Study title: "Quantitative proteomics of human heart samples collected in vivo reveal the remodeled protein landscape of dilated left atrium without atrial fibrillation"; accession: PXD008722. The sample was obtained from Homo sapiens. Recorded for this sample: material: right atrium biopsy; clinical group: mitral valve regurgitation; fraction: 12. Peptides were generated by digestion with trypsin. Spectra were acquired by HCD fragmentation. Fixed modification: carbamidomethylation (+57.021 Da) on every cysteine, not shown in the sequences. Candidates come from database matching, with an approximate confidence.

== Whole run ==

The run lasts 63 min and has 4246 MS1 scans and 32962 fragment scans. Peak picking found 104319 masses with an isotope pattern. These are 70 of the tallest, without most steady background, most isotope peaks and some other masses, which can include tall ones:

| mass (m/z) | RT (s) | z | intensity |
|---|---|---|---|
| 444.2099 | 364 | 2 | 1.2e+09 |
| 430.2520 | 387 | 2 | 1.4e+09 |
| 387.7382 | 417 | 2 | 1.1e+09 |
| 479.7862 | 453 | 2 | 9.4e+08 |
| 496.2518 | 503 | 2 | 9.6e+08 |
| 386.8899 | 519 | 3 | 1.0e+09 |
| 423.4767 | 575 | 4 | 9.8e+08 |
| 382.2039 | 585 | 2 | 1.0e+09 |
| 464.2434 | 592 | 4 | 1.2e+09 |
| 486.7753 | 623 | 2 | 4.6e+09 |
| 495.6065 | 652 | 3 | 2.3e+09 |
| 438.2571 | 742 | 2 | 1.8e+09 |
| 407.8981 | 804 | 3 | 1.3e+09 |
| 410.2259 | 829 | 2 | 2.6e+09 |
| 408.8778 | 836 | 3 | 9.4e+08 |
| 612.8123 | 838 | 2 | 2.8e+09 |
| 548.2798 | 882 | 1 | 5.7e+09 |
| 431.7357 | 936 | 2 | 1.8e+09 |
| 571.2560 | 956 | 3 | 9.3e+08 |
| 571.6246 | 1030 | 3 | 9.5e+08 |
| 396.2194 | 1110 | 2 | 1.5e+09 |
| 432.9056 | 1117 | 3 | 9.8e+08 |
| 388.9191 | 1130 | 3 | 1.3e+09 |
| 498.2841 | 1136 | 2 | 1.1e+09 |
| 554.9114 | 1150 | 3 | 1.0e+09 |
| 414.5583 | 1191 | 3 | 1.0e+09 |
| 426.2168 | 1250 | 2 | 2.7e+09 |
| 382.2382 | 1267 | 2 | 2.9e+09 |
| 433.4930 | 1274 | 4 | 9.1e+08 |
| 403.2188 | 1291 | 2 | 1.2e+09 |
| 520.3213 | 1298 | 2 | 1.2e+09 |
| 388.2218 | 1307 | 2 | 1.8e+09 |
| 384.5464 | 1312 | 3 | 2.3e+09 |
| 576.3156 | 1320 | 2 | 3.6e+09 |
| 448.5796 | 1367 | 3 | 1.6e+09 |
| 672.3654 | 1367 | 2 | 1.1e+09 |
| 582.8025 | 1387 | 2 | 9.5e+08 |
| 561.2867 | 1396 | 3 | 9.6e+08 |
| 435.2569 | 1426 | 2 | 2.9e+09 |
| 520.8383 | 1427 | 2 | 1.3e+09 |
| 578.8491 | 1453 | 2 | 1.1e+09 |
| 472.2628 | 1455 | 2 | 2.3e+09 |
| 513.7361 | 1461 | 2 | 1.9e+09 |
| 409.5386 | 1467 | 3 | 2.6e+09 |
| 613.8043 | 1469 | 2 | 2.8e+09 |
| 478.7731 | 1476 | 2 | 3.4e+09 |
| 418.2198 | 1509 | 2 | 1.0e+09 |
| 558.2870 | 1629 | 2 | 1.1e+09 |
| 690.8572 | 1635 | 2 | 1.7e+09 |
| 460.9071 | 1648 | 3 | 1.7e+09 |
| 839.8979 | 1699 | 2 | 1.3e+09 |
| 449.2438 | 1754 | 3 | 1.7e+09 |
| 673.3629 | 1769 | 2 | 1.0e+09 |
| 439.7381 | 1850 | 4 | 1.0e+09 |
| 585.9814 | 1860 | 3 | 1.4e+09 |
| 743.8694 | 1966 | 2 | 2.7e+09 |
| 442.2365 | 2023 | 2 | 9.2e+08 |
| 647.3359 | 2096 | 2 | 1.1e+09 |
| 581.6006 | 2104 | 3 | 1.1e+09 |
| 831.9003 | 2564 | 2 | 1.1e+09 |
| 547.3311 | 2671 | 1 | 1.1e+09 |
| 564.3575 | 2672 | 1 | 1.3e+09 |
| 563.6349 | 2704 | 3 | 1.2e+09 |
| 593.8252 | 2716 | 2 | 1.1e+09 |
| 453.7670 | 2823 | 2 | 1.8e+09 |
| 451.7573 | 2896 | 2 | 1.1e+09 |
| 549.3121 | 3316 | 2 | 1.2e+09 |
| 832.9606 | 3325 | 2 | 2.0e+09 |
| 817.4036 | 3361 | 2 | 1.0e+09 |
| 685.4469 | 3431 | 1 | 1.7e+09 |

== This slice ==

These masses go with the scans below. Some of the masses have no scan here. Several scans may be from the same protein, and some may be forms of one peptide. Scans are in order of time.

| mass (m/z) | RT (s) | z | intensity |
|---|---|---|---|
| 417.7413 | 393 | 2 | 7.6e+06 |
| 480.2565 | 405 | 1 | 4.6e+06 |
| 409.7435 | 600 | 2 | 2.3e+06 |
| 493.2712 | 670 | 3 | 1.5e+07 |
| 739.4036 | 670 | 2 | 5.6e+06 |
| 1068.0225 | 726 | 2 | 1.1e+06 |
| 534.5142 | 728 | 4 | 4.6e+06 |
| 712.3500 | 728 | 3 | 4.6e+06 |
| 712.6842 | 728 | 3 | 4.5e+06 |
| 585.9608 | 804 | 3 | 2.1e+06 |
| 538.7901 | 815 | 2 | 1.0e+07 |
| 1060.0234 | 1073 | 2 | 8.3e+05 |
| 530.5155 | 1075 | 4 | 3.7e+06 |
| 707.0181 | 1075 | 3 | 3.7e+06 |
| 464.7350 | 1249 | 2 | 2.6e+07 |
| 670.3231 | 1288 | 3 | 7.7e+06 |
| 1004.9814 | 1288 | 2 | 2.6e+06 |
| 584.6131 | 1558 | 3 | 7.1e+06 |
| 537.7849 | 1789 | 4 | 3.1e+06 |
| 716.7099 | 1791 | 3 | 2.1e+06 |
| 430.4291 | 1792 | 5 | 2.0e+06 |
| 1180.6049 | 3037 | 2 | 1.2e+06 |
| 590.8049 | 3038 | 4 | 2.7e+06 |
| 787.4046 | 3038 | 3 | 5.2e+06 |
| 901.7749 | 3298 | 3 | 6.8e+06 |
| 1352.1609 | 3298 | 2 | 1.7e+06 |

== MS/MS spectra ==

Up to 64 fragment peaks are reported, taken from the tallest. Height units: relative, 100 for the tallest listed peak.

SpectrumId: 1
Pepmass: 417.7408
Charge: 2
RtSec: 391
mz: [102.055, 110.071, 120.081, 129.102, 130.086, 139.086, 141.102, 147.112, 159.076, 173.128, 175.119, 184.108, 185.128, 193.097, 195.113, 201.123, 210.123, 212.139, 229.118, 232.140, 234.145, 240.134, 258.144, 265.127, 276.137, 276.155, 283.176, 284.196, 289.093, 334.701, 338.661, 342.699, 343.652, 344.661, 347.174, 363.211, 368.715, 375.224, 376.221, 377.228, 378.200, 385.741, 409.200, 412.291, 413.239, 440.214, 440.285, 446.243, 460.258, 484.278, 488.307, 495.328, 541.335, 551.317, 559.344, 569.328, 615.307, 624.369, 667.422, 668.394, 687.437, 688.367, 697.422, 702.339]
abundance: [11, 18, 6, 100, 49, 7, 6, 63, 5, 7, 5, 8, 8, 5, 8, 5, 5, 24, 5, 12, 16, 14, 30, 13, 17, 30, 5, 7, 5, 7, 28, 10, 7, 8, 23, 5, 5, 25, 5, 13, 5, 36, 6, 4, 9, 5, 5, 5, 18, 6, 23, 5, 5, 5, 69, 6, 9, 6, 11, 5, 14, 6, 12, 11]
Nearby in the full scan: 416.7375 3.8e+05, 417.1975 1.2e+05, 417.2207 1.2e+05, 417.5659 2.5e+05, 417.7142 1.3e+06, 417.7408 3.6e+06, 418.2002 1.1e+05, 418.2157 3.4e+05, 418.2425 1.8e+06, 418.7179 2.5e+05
Possible peptides:
1. M[Oxidation]KAIVEK (confidence 99%)
Protein: X-ray repair cross-complementing protein 6 (XRCC6, P12956)
Peak assignments: immonium E (102.055) | y(1)-18 (129.102) | y(1)-17 (130.086) | y(1) (147.112) | AI internal (185.128) | VE-28 internal (201.123) | b(2)-64 (212.139) | VE internal (229.118) | y(2)-18 (258.144) | b(2) (276.137) | y(2) (276.155) | b(3)-64 (283.176) | AIV internal (284.196) | b(3) (347.174) | y(3) (375.224) | p-64(2+) (385.741) | KAIV internal (412.291) | AIVE internal (413.239) | b(4) (460.258) | y(4) (488.307) | b(5)-64 (495.328) | y(5)-18 (541.335) | y(5) (559.344) | b(6)-64 (624.369) | y(6) (687.437) | b(6) (688.367)

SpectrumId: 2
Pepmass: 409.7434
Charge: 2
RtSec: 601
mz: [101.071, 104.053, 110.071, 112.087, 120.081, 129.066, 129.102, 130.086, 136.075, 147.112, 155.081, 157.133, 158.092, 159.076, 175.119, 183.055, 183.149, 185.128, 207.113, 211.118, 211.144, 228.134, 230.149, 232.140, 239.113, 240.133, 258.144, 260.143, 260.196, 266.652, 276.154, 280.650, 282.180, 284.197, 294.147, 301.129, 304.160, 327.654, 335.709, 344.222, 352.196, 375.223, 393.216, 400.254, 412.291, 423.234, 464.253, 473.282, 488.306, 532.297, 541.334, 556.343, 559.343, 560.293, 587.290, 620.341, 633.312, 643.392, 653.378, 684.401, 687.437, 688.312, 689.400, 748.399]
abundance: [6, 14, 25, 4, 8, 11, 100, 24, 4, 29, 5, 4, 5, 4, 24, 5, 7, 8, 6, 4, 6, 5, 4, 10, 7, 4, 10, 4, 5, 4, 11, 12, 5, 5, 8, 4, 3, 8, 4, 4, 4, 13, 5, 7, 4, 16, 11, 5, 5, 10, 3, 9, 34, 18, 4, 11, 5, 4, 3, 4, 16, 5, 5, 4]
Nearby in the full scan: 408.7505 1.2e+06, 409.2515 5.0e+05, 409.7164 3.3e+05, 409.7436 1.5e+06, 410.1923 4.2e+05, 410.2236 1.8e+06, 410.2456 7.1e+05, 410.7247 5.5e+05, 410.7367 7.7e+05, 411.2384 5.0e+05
Against scan 1, this peptide measures about 15.99 Da lighter. Recurring here: that scan's y(1), y(2), y(3), y(4), y(5) and y(6). Moved by the same mass: scan 1's b(2) to 260.143.
Possible peptides:
1. MKAIVEK (confidence 99%)
Protein: X-ray repair cross-complementing protein 6 (XRCC6, P12956)
Peak assignments: immonium M (104.053) | y(1)-18 (129.102) | y(1)-17 (130.086) | y(1) (147.112) | y(2)-18 (258.144) | b(2) (260.143) | y(2) (276.154) | AIV internal (284.197) | y(6)-17(2+) (335.709) | y(6)(2+) (344.222) | y(3) (375.223) | KAIV internal (412.291) | y(4) (488.306) | y(5)-18 (541.334) | y(5) (559.343) | y(6) (687.437)

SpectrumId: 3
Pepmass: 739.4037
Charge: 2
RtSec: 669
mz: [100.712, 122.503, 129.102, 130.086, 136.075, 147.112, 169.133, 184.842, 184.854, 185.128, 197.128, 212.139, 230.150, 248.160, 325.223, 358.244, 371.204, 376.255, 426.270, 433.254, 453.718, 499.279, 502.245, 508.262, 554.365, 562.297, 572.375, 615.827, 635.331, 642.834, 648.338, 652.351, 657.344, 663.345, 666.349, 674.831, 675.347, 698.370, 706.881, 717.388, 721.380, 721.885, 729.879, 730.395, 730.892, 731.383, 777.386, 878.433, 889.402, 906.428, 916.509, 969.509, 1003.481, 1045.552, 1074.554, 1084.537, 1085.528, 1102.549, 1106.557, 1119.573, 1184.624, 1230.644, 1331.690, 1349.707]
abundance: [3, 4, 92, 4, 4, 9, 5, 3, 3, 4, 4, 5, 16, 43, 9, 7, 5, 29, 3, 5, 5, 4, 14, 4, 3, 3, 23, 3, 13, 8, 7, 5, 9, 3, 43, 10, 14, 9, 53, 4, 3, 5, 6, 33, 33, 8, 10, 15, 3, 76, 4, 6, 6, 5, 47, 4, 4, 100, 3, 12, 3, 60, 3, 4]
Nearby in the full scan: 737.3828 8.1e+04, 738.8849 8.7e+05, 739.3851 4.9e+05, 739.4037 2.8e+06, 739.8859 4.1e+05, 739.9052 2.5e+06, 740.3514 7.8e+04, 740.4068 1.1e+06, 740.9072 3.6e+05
Possible peptides:
1. LYRETNEPVKTK (confidence 99%)
Protein: X-ray repair cross-complementing protein 6 (XRCC6, P12956)
Peak assignments: y(1)-18 (129.102) | y(1)-17 (130.086) | immonium Y (136.075) | y(1) (147.112) | PV-28 internal (169.133) | PV internal (197.128) | y(2)-18 (230.150) | y(2) (248.160) | PVK internal (325.223) | y(3)-18 (358.244) | y(3) (376.255) | PVKT internal (426.270) | b(3) (433.254) | b(7)(2+) (453.718) | b(8)(2+) (502.245) | y(5)-18 (554.365) | b(4) (562.297) | y(5) (572.375) | b(10)(2+) (615.827) | b(11)-18(2+) (657.344) | b(5) (663.345) | b(11)(2+) (666.349) | p-18(2+) (730.395) | p-17(2+) (730.892) | b(6) (777.386) | a(7) (878.433) | b(7)-17 (889.402) | b(7) (906.428) | y(8) (916.509) | b(8) (1003.481) | y(9) (1045.552) | a(9) (1074.554) | b(9)-18 (1084.537) | b(9)-17 (1085.528) | b(9) (1102.549) | y(10)-17 (1184.624) | b(10) (1230.644) | b(11) (1331.690)

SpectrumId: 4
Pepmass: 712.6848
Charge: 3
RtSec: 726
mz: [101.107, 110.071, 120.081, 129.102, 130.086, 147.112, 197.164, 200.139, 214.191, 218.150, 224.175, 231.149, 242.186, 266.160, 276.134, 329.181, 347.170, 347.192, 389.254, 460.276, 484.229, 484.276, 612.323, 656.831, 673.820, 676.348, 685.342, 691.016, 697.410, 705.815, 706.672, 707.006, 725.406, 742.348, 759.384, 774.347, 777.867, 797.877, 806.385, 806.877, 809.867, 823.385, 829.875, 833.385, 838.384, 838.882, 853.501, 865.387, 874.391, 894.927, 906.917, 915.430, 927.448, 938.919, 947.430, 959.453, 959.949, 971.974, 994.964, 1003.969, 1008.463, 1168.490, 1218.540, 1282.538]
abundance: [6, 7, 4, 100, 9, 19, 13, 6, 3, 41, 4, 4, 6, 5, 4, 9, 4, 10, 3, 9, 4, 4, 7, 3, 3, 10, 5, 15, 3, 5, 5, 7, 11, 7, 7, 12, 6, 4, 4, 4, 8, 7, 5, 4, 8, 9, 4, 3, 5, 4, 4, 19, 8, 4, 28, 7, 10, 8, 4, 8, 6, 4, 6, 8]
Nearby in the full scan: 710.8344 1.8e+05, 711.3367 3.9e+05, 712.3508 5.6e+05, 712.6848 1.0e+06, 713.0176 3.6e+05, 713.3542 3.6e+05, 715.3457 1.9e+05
Possible peptides:
1. KIFQAHKNCGQM[Oxidation]SEIEAK picked at isotope +1 (confidence 99%)
Protein: Talin-1 (TLN1, Q9Y490)
Peak assignments: a(1) (101.107) | immonium H (110.071) | immonium F (120.081) | y(1)-18 (129.102) | y(1)-17 (130.086) | y(1) (147.112) | y(2)-18 (200.139) | a(2) (214.191) | y(2) (218.150) | b(2)-18 (224.175) | b(2) (242.186) | HK internal (266.160) | FQ internal (276.134) | y(3)-18 (329.181) | FQA internal (347.170) | y(3) (347.192) | b(3) (389.254) | y(4) (460.276) | FQAH internal (484.229) | b(8)(2+) (484.276) | b(11)(2+) (656.831) | y(12)-64(2+) (673.820) | y(6) (676.348) | p-64(3+) (691.016) | a(6) (697.410) | y(12)(2+) (705.815) | p-17(3+) (706.672) | p-17(3+) M+1 (707.006) | b(6) (725.406) | y(13)-64(2+) (742.348) | y(7)-64 (759.384) | y(13)(2+) (774.347) | y(14)-64(2+) (777.867) | y(14)(2+) (809.867) | y(7) (823.385) | b(14)-17(2+) (829.875) | b(14)(2+) (838.384) | b(14)(2+) M+1 (838.882) | b(7) (853.501) | y(15)-17(2+) (865.387) | b(15)(2+) (894.927) | y(16)-64(2+) (915.430) | y(16)-17(2+) (938.919) | y(16)(2+) (947.430) | b(16)(2+) (959.453) | b(16)(2+) M+1 (959.949) | y(17)-64(2+) (971.974) | b(17)(2+) (994.964) | y(17)(2+) (1003.969) | y(9) (1008.463) | y(10) (1168.490) | y(11)-64 (1218.540) | y(11) (1282.538)

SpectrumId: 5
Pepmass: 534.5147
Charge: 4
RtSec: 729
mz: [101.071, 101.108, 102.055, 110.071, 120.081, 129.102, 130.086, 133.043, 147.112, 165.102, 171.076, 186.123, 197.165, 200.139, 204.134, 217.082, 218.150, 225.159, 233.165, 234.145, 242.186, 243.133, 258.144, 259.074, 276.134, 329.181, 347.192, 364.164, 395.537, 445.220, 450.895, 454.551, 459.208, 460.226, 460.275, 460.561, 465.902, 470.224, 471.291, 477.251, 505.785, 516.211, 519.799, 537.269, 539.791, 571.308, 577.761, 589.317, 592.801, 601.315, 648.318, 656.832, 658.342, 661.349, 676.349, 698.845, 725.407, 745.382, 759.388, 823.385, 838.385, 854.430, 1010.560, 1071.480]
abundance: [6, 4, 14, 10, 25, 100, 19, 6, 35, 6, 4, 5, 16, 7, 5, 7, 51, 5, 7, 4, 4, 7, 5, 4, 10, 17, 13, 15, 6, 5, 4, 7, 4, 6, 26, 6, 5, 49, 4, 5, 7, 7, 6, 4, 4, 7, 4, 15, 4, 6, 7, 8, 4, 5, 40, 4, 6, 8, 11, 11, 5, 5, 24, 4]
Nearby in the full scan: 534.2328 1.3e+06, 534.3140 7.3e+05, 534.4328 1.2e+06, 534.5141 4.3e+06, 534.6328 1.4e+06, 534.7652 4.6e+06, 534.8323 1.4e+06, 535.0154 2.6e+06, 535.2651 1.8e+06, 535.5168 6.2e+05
Possible peptides:
1. KIFQAHKNCGQM[Oxidation]SEIEAK (confidence 99%)
Protein: Talin-1 (TLN1, Q9Y490)
Peak assignments: immonium Q (101.071) | a(1) (101.108) | immonium E (102.055) | immonium H (110.071) | immonium F (120.081) | y(1)-18 (129.102) | y(1)-17 (130.086) | immonium C(cam) (133.043) | y(1) (147.112) | b(3)-18(2+) (186.123) | y(2)-18 (200.139) | SE internal (217.082) | y(2) (218.150) | b(2)-17 (225.159) | b(2) (242.186) | EI internal (243.133) | FQ internal (276.134) | y(3)-18 (329.181) | y(3) (347.192) | b(10)(3+) (395.537) | SEIE internal (459.208) | y(4) (460.275) | y(5)-18 (571.308) | y(5) (589.317) | b(10)(2+) (592.801) | b(11)-17(2+) (648.318) | b(11)(2+) (656.832) | y(6)-18 (658.342) | y(6) (676.349) | b(6) (725.407) | y(7)-64 (759.388) | y(7) (823.385) | b(14)(2+) (838.385)

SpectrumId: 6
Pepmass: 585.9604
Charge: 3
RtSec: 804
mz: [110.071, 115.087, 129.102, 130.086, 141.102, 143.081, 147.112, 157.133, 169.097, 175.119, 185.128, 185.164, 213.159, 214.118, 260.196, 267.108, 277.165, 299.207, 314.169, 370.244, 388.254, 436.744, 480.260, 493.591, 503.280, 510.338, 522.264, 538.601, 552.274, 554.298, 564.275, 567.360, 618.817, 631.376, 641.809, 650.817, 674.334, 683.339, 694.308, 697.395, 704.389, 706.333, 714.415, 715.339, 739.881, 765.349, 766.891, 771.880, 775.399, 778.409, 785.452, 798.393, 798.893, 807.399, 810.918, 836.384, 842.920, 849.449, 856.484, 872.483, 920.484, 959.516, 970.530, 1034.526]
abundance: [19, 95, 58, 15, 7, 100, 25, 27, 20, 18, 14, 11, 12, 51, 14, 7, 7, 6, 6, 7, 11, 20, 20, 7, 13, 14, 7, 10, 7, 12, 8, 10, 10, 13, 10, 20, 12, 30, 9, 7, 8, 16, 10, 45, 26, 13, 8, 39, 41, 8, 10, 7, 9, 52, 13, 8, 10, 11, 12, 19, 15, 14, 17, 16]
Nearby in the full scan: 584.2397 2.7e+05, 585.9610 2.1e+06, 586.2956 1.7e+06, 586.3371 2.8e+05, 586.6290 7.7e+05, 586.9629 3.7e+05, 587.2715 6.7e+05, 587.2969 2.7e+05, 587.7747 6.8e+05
Possible peptides:
1. AAALEEHNAAM[Oxidation]KDQLK (confidence 99%)
Protein: Hamartin (TSC1, Q92574)
Peak assignments: immonium H (110.071) | a(2) (115.087) | y(1)-18 (129.102) | y(1)-17 (130.086) | b(2) (143.081) | y(1) (147.112) | AL-28 internal (157.133) | AL internal (185.128) | b(3) (214.118) | y(2) (260.196) | EH internal (267.108) | ALE internal (314.169) | y(3)-18 (370.244) | y(3) (388.254) | y(4) (503.280) | y(14)(3+) (538.601) | y(11)-64(2+) (618.817) | y(5) (631.376) | y(11)-18(2+) (641.809) | y(11)(2+) (650.817) | y(12)-64(2+) (683.339) | y(12)-18(2+) (706.333) | y(6)-64 (714.415) | y(12)(2+) (715.339) | y(13)-64(2+) (739.881) | y(13)(2+) (771.880) | y(14)-64(2+) (775.399) | y(6) (778.409) | y(7)-64 (785.452) | y(14)-18(2+) (798.393) | y(14)-17(2+) (798.893) | y(14)(2+) (807.399) | y(15)-64(2+) (810.918) | b(8) (836.384) | y(15)(2+) (842.920) | y(7) (849.449) | y(8)-64 (856.484) | y(8) (920.484) | y(9)-64 (970.530) | y(9) (1034.526)

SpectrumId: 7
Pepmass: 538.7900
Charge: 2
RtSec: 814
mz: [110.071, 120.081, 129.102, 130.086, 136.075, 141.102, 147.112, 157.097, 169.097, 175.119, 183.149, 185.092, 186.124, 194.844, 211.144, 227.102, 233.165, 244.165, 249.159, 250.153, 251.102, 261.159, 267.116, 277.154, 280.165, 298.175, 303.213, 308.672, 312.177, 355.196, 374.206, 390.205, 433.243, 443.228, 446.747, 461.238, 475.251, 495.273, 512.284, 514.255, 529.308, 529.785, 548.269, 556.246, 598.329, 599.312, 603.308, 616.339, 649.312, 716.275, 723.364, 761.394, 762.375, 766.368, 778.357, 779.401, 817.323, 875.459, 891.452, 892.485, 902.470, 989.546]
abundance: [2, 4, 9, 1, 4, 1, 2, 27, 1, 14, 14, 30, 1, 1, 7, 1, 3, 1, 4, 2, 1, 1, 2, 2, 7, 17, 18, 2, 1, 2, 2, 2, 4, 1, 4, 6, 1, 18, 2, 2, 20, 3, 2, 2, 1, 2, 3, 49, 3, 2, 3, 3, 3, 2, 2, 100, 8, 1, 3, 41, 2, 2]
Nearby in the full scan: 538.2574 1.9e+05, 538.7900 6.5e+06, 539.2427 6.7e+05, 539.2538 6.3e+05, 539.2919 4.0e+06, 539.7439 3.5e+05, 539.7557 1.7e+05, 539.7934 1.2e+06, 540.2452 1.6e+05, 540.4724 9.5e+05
Possible peptides: no confident match

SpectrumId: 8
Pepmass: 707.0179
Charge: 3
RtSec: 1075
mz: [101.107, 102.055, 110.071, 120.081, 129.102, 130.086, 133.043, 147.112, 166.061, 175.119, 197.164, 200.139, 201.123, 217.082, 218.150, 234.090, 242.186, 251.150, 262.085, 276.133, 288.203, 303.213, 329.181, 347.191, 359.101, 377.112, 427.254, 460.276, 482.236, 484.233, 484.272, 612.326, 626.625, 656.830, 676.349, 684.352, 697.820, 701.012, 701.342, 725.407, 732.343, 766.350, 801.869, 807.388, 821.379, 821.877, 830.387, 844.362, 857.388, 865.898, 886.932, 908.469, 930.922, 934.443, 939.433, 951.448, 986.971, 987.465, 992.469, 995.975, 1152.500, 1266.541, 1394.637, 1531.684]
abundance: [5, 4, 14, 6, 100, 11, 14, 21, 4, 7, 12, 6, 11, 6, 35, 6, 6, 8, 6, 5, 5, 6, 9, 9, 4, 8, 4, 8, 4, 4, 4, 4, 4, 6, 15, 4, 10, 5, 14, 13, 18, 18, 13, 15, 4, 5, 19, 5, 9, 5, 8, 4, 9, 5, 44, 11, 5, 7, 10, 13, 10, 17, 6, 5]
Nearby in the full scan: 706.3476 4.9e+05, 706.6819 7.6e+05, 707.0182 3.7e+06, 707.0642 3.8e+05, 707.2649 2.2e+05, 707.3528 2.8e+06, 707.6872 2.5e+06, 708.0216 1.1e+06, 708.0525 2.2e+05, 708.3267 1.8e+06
Against scan 5, the neutral mass is about 16.00 Da lighter. Recurring here: scan 5's b(2), b(6), b(11)(2+), y(1), y(2), y(3), y(4) and y(6). Moved by the same mass, divided by the ion's charge: that scan's b(14)(2+) to 830.387, y(7) to 807.388.
Possible peptides:
1. KIFQAHKNCGQMSEIEAK (confidence 99%)
Protein: Talin-1 (TLN1, Q9Y490)
Peak assignments: a(1) (101.107) | immonium E (102.055) | immonium H (110.071) | immonium F (120.081) | y(1)-18 (129.102) | y(1)-17 (130.086) | immonium C(cam) (133.043) | y(1) (147.112) | y(2)-18 (200.139) | y(2)-17 (201.123) | SE internal (217.082) | y(2) (218.150) | b(2) (242.186) | FQ internal (276.133) | y(3)-18 (329.181) | y(3) (347.191) | b(7)(2+) (427.254) | y(4) (460.276) | FQAH internal (484.233) | b(8)(2+) (484.272) | y(16)(3+) (626.625) | b(11)(2+) (656.830) | y(6) (676.349) | y(12)(2+) (697.820) | p-18(3+) (701.012) | p-17(3+) (701.342) | b(6) (725.407) | y(13)(2+) (766.350) | y(14)(2+) (801.869) | y(7) (807.388) | b(14)-18(2+) (821.379) | b(14)-17(2+) (821.877) | b(14)(2+) (830.387) | y(15)-17(2+) (857.388) | y(15)(2+) (865.898) | b(15)(2+) (886.932) | y(16)-17(2+) (930.922) | y(16)(2+) (939.433) | b(16)(2+) (951.448) | b(17)(2+) (986.971) | y(17)-17(2+) (987.465) | y(9) (992.469) | y(17)(2+) (995.975) | y(10) (1152.500) | y(11) (1266.541) | y(12) (1394.637) | y(13) (1531.684)

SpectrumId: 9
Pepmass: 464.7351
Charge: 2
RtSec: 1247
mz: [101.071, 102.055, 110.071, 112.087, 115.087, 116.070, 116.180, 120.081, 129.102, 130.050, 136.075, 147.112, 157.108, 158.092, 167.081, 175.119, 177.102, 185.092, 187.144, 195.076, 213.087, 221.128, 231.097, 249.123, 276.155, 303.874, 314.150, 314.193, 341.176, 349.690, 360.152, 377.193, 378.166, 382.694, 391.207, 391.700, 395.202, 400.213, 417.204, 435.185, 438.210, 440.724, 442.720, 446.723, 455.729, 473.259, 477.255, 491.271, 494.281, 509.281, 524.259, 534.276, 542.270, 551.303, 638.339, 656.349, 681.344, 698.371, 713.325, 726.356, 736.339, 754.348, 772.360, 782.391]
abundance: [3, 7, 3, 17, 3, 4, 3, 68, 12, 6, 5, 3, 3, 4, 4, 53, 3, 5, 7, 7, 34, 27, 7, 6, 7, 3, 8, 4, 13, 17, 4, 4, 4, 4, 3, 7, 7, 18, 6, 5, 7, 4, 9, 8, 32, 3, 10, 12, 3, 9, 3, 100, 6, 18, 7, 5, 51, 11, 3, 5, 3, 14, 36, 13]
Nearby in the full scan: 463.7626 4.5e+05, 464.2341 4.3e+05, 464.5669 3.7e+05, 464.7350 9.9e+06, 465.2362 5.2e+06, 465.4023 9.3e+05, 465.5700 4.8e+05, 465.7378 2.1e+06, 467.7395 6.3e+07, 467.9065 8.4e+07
Possible peptides:
1. [Acetyl]-STFGYRR (confidence 99%)
Protein: Leiomodin-2 (LMOD2, Q6P5Q4)
Peak assignments: a(1) (102.055) | immonium R-17 (112.087) | immonium F (120.081) | b(1) (130.050) | immonium Y (136.075) | y(1)-18 (157.108) | y(1)-17 (158.092) | y(1) (175.119) | b(2)-18 (213.087) | TF-28 internal (221.128) | b(2) (231.097) | TF internal (249.123) | y(4)(2+) (276.155) | y(2)-17 (314.193) | y(5)-17(2+) (341.176) | y(5)(2+) (349.690) | b(3)-18 (360.152) | GYR internal (377.193) | b(3) (378.166) | y(6)-18(2+) (391.207) | y(6)-17(2+) (391.700) | y(6)(2+) (400.213) | b(4) (435.185) | p-18(2+) (455.729) | y(3)-17 (477.255) | y(3) (494.281) | FGYR internal (524.259) | y(4)-17 (534.276) | y(4) (551.303) | y(5)-17 (681.344) | y(5) (698.371) | a(6) (726.356) | b(6)-18 (736.339) | b(6) (754.348) | y(6)-17 (782.391)

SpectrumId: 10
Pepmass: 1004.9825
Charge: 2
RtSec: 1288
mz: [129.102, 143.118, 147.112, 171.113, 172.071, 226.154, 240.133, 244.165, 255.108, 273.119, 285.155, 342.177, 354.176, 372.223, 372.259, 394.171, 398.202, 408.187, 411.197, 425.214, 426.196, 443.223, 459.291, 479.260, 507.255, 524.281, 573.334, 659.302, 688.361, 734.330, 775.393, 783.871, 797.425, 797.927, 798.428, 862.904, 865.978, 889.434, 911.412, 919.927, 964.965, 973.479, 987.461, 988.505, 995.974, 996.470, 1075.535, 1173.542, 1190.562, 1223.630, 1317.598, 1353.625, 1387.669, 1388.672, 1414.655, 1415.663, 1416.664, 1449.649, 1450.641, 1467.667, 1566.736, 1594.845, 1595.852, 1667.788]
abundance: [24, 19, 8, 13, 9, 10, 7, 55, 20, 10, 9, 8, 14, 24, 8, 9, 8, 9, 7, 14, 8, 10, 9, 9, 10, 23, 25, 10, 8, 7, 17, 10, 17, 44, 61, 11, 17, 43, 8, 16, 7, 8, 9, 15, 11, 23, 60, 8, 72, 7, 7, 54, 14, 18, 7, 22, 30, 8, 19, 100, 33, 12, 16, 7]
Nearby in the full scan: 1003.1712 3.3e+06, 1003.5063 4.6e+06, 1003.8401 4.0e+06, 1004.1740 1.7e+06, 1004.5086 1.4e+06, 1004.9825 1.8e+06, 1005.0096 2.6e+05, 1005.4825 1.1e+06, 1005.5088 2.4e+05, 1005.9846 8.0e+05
Possible peptides:
1. GINGTVNYDSVNSDNSKPK (confidence 99%)
Protein: Leiomodin-2 (LMOD2, Q6P5Q4)
Peak assignments: y(1)-18 (129.102) | a(2) (143.118) | y(1) (147.112) | b(2) (171.113) | NG internal (172.071) | y(2)-18 (226.154) | y(2) (244.165) | NGT-18 internal (255.108) | NGT internal (273.119) | b(3) (285.155) | b(4) (342.177) | y(3) (372.259) | b(5)-18 (425.214) | b(5)-17 (426.196) | b(5) (443.223) | y(4) (459.291) | b(6)-18 (524.281) | y(5) (573.334) | y(6) (688.361) | y(7) (775.393) | y(14)(2+) (783.871) | y(16)(2+) (862.904) | y(8) (889.434) | y(17)-17(2+) (911.412) | y(17)(2+) (919.927) | y(9) (988.505) | p-18(2+) (995.974) | p-17(2+) (996.470) | y(10) (1075.535) | y(11)-17 (1173.542) | y(11) (1190.562) | y(12) (1353.625) | y(13)-18 (1449.649) | y(13)-17 (1450.641) | y(13) (1467.667) | y(14) (1566.736) | y(15) (1667.788)

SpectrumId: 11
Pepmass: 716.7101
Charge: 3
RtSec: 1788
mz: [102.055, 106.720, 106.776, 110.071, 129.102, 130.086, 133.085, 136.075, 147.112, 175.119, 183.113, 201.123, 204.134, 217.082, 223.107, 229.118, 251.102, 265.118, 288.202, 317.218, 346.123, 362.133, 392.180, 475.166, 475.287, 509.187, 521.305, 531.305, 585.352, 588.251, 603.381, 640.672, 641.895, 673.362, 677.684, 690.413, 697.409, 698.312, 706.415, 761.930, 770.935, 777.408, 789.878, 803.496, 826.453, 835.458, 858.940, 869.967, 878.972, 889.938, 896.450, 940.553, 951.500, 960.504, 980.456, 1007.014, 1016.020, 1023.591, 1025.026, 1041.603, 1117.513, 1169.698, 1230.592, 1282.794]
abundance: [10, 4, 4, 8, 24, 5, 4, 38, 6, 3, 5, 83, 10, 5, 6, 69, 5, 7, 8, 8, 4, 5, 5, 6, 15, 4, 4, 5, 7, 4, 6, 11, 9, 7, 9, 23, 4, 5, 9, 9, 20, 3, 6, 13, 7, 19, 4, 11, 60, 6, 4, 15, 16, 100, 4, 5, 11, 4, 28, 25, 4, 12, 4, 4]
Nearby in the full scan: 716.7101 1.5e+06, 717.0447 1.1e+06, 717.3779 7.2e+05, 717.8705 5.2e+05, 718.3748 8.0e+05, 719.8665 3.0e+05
Possible peptides:
1. VEYSEEELKTHISKGTLGK (confidence 99%)
Protein: X-ray repair cross-complementing protein 6 (XRCC6, P12956)
Peak assignments: immonium E (102.055) | immonium H (110.071) | y(1)-18 (129.102) | y(1)-17 (130.086) | immonium Y (136.075) | y(1) (147.112) | a(2) (201.123) | y(2) (204.134) | SE internal (217.082) | YS-28 internal (223.107) | b(2) (229.118) | YS internal (251.102) | y(3) (317.218) | SEE internal (346.123) | b(3) (392.180) | SEEE internal (475.166) | y(5) (475.287) | EYSE internal (509.187) | y(10)(2+) (521.305) | y(11)(2+) (585.352) | y(6) (603.381) | y(17)(3+) (640.672) | y(12)(2+) (641.895) | y(7) (690.413) | y(13)-18(2+) (697.409) | y(13)(2+) (706.415) | y(14)-18(2+) (761.930) | y(14)(2+) (770.935) | y(8) (803.496) | y(15)-18(2+) (826.453) | y(15)(2+) (835.458) | y(16)-18(2+) (869.967) | y(16)(2+) (878.972) | y(9) (940.553) | y(17)-18(2+) (951.500) | y(17)(2+) (960.504) | y(18)-18(2+) (1016.020) | y(10)-18 (1023.591) | y(18)(2+) (1025.026) | y(10) (1041.603) | y(11) (1169.698)

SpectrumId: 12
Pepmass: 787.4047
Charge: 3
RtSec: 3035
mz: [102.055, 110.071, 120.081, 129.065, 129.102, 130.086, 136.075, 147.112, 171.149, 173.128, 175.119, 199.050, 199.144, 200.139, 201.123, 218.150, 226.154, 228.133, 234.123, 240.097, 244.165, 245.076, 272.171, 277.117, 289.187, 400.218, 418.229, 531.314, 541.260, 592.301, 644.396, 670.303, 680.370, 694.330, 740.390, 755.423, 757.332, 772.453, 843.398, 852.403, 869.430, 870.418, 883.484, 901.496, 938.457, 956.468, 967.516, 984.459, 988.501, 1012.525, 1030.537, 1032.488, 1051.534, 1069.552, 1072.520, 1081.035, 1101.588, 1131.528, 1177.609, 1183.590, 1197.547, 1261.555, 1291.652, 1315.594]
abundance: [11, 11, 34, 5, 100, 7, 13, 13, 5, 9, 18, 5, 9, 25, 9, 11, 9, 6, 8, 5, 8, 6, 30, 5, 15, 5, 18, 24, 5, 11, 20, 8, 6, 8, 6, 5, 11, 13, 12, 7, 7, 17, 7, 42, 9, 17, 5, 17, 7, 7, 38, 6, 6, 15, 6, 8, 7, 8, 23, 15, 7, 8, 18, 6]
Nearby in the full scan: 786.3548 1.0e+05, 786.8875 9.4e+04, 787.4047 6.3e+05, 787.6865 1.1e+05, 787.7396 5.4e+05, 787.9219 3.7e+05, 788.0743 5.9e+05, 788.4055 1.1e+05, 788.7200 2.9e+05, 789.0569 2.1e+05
Possible peptides:
1. AKPKEADESLNFEEQILEAAK (confidence 99%)
Protein: Talin-1 (TLN1, Q9Y490)
Peak assignments: immonium E (102.055) | immonium F (120.081) | y(1)-18 (129.102) | y(1)-17 (130.086) | y(1) (147.112) | b(2) (200.139) | y(2)-17 (201.123) | y(2) (218.150) | KP internal (226.154) | LN internal (228.133) | DE internal (245.076) | FE internal (277.117) | y(3) (289.187) | y(4)-18 (400.218) | y(4) (418.229) | y(5) (531.314) | PKEAD internal (541.260) | b(11)(2+) (592.301) | y(6) (644.396) | PKEADE internal (670.303) | b(7) (740.390) | y(7)-17 (755.423) | y(7) (772.453) | b(8)-17 (852.403) | b(8) (869.430) | y(8)-18 (883.484) | y(8) (901.496) | b(9)-18 (938.457) | b(9) (956.468) | y(9)-18 (1012.525) | y(9) (1030.537) | b(10)-18 (1051.534) | b(10) (1069.552) | y(19)-17(2+) (1072.520) | y(19)(2+) (1081.035) | y(10) (1177.609) | b(11) (1183.590) | y(11) (1291.652)

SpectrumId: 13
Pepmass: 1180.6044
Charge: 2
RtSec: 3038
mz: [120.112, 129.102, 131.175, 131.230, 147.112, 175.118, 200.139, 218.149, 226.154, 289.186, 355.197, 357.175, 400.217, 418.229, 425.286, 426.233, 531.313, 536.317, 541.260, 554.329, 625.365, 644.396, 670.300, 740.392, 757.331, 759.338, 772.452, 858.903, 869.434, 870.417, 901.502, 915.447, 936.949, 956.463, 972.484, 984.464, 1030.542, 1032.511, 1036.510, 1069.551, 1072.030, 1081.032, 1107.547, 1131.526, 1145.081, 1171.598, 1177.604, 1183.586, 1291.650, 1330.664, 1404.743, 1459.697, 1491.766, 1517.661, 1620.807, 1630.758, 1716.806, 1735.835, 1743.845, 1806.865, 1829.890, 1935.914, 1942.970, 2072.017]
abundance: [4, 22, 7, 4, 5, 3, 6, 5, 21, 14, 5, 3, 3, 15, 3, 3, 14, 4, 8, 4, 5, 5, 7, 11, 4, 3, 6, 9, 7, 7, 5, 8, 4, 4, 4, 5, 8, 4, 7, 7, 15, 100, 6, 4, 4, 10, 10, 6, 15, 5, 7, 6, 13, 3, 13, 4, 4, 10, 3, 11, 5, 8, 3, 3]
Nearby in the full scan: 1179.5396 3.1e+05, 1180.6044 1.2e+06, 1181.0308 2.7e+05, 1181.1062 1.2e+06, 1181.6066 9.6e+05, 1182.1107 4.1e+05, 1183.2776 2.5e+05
Same neutral mass as scan 12, at another charge and at about the same time. Shared peaks include that scan's y(5), y(6), y(7), y(8), y(9), y(10), y(11) and y(19)(2+).
Possible peptides:
1. AKPKEADESLNFEEQILEAAK (confidence 99%)
Protein: Talin-1 (TLN1, Q9Y490)
Peak assignments: y(1)-18 (129.102) | y(1) (147.112) | b(2) (200.139) | y(2) (218.149) | KP internal (226.154) | y(3) (289.186) | PKE internal (355.197) | y(4)-18 (400.217) | y(4) (418.229) | b(4) (425.286) | PKEA internal (426.233) | y(5) (531.313) | b(5)-18 (536.317) | PKEAD internal (541.260) | b(5) (554.329) | b(6) (625.365) | y(6) (644.396) | PKEADE internal (670.300) | b(7) (740.392) | y(7) (772.452) | b(15)(2+) (858.903) | b(8) (869.434) | y(8) (901.502) | b(16)(2+) (915.447) | b(9) (956.463) | y(9) (1030.542) | y(18)(2+) (1032.511) | b(18)(2+) (1036.510) | b(10) (1069.551) | b(19)(2+) (1072.030) | y(19)(2+) (1081.032) | b(20)(2+) (1107.547) | y(20)(2+) (1145.081) | p-18(2+) (1171.598) | y(10) (1177.604) | b(11) (1183.586) | y(11) (1291.650) | b(12) (1330.664) | y(12) (1404.743) | b(13) (1459.697) | y(13) (1491.766) | y(14) (1620.807) | b(15) (1716.806) | y(15) (1735.835) | y(16) (1806.865) | b(16) (1829.890) | y(17) (1935.914) | b(17) (1942.970) | b(18) (2072.017)

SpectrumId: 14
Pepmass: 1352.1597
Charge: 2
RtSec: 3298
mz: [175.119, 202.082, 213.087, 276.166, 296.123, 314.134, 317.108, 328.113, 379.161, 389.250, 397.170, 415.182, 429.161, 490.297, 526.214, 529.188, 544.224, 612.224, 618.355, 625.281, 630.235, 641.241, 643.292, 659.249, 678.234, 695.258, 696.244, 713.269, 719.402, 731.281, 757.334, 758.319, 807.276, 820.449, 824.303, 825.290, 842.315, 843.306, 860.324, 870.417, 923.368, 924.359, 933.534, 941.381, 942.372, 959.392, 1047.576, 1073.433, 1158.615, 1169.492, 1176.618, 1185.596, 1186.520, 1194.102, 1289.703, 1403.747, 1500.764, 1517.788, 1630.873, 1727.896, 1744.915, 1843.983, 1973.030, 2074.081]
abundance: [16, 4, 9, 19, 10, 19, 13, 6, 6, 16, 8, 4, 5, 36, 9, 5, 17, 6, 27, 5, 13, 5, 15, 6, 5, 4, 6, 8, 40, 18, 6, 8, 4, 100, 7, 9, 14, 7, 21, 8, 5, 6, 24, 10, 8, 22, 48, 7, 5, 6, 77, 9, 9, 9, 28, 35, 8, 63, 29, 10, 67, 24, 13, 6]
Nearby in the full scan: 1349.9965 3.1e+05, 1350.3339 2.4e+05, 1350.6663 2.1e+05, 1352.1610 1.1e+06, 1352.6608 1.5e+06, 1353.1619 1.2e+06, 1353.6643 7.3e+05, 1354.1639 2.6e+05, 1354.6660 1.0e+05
Possible peptides:
1. SNDPDTTEVNLNNIENITTQTLTR (confidence 99%)
Protein: Leiomodin-2 (LMOD2, Q6P5Q4)
Peak assignments: y(1) (175.119) | b(2) (202.082) | DP internal (213.087) | y(2) (276.166) | PDT-18 internal (296.123) | PDT internal (314.134) | b(3) (317.108) | DPD internal (328.113) | y(3) (389.250) | PDTT internal (415.182) | DPDT internal (429.161) | y(4) (490.297) | b(5) (529.188) | PDTTE internal (544.224) | b(6)-18 (612.224) | y(5) (618.355) | b(6) (630.235) | PDTTEV internal (643.292) | b(7)-18 (713.269) | y(6) (719.402) | b(7) (731.281) | y(7) (820.449) | b(8)-18 (842.315) | b(8)-17 (843.306) | b(8) (860.324) | y(8) (933.534) | b(9)-18 (941.381) | b(9)-17 (942.372) | b(9) (959.392) | y(9) (1047.576) | b(10) (1073.433) | y(10)-18 (1158.615) | b(11)-17 (1169.492) | y(10) (1176.618) | y(21)-17(2+) (1185.596) | b(11) (1186.520) | y(21)(2+) (1194.102) | y(11) (1289.703) | y(12) (1403.747) | y(13)-17 (1500.764) | y(13) (1517.788) | y(14) (1630.873) | y(15)-17 (1727.896) | y(15) (1744.915) | y(16) (1843.983) | y(17) (1973.030) | y(18) (2074.081)

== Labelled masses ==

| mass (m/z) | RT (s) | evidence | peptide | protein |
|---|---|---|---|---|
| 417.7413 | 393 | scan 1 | M[Oxidation]KAIVEK | XRCC6 |
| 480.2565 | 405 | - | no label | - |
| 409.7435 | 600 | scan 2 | MKAIVEK | XRCC6 |
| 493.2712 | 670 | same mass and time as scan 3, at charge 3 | LYRETNEPVKTK | XRCC6 |
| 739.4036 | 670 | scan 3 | LYRETNEPVKTK | XRCC6 |
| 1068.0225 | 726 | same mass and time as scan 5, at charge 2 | KIFQAHKNCGQM[Oxidation]SEIEAK | TLN1 |
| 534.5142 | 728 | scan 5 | KIFQAHKNCGQM[Oxidation]SEIEAK | TLN1 |
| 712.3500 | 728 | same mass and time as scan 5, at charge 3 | KIFQAHKNCGQM[Oxidation]SEIEAK | TLN1 |
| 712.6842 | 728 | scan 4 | KIFQAHKNCGQM[Oxidation]SEIEAK picked at isotope +1 | TLN1 |
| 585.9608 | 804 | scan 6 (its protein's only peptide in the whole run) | AAALEEHNAAM[Oxidation]KDQLK | TSC1 (rests on one peptide) |
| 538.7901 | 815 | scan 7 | no label | - |
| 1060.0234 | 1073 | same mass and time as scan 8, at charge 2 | KIFQAHKNCGQMSEIEAK | TLN1 |
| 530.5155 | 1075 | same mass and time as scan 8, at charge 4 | KIFQAHKNCGQMSEIEAK | TLN1 |
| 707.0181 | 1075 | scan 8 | KIFQAHKNCGQMSEIEAK | TLN1 |
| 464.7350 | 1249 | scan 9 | [Acetyl]-STFGYRR | LMOD2 |
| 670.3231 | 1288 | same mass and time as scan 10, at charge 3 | GINGTVNYDSVNSDNSKPK | LMOD2 |
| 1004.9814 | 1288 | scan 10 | GINGTVNYDSVNSDNSKPK | LMOD2 |
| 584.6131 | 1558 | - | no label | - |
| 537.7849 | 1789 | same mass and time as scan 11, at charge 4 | VEYSEEELKTHISKGTLGK | XRCC6 |
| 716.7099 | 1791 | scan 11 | VEYSEEELKTHISKGTLGK | XRCC6 |
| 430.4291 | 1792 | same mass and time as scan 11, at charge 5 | VEYSEEELKTHISKGTLGK | XRCC6 |
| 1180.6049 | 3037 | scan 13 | AKPKEADESLNFEEQILEAAK | TLN1 |
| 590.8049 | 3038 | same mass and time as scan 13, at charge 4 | AKPKEADESLNFEEQILEAAK | TLN1 |
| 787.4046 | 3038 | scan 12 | AKPKEADESLNFEEQILEAAK | TLN1 |
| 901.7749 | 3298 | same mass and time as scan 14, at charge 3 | SNDPDTTEVNLNNIENITTQTLTR | LMOD2 |
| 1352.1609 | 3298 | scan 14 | SNDPDTTEVNLNNIENITTQTLTR | LMOD2 |

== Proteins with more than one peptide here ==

- Scans 1, 2, 3 and 11: 3 peptides of X-ray repair cross-complementing protein 6 (XRCC6, P12956). These scans cover residues 288-299, 462-468 and 557-575 of its 609 residues.
- Scans 4, 5, 8, 12 and 13: 2 peptides of Talin-1 (TLN1, Q9Y490). These scans cover residues 278-295 and 2330-2350 of its 2541 residues.
- Scans 9, 10 and 14: 3 peptides of Leiomodin-2 (LMOD2, Q6P5Q4). These scans cover residues 2-8, 146-164 and 208-231 of its 547 residues.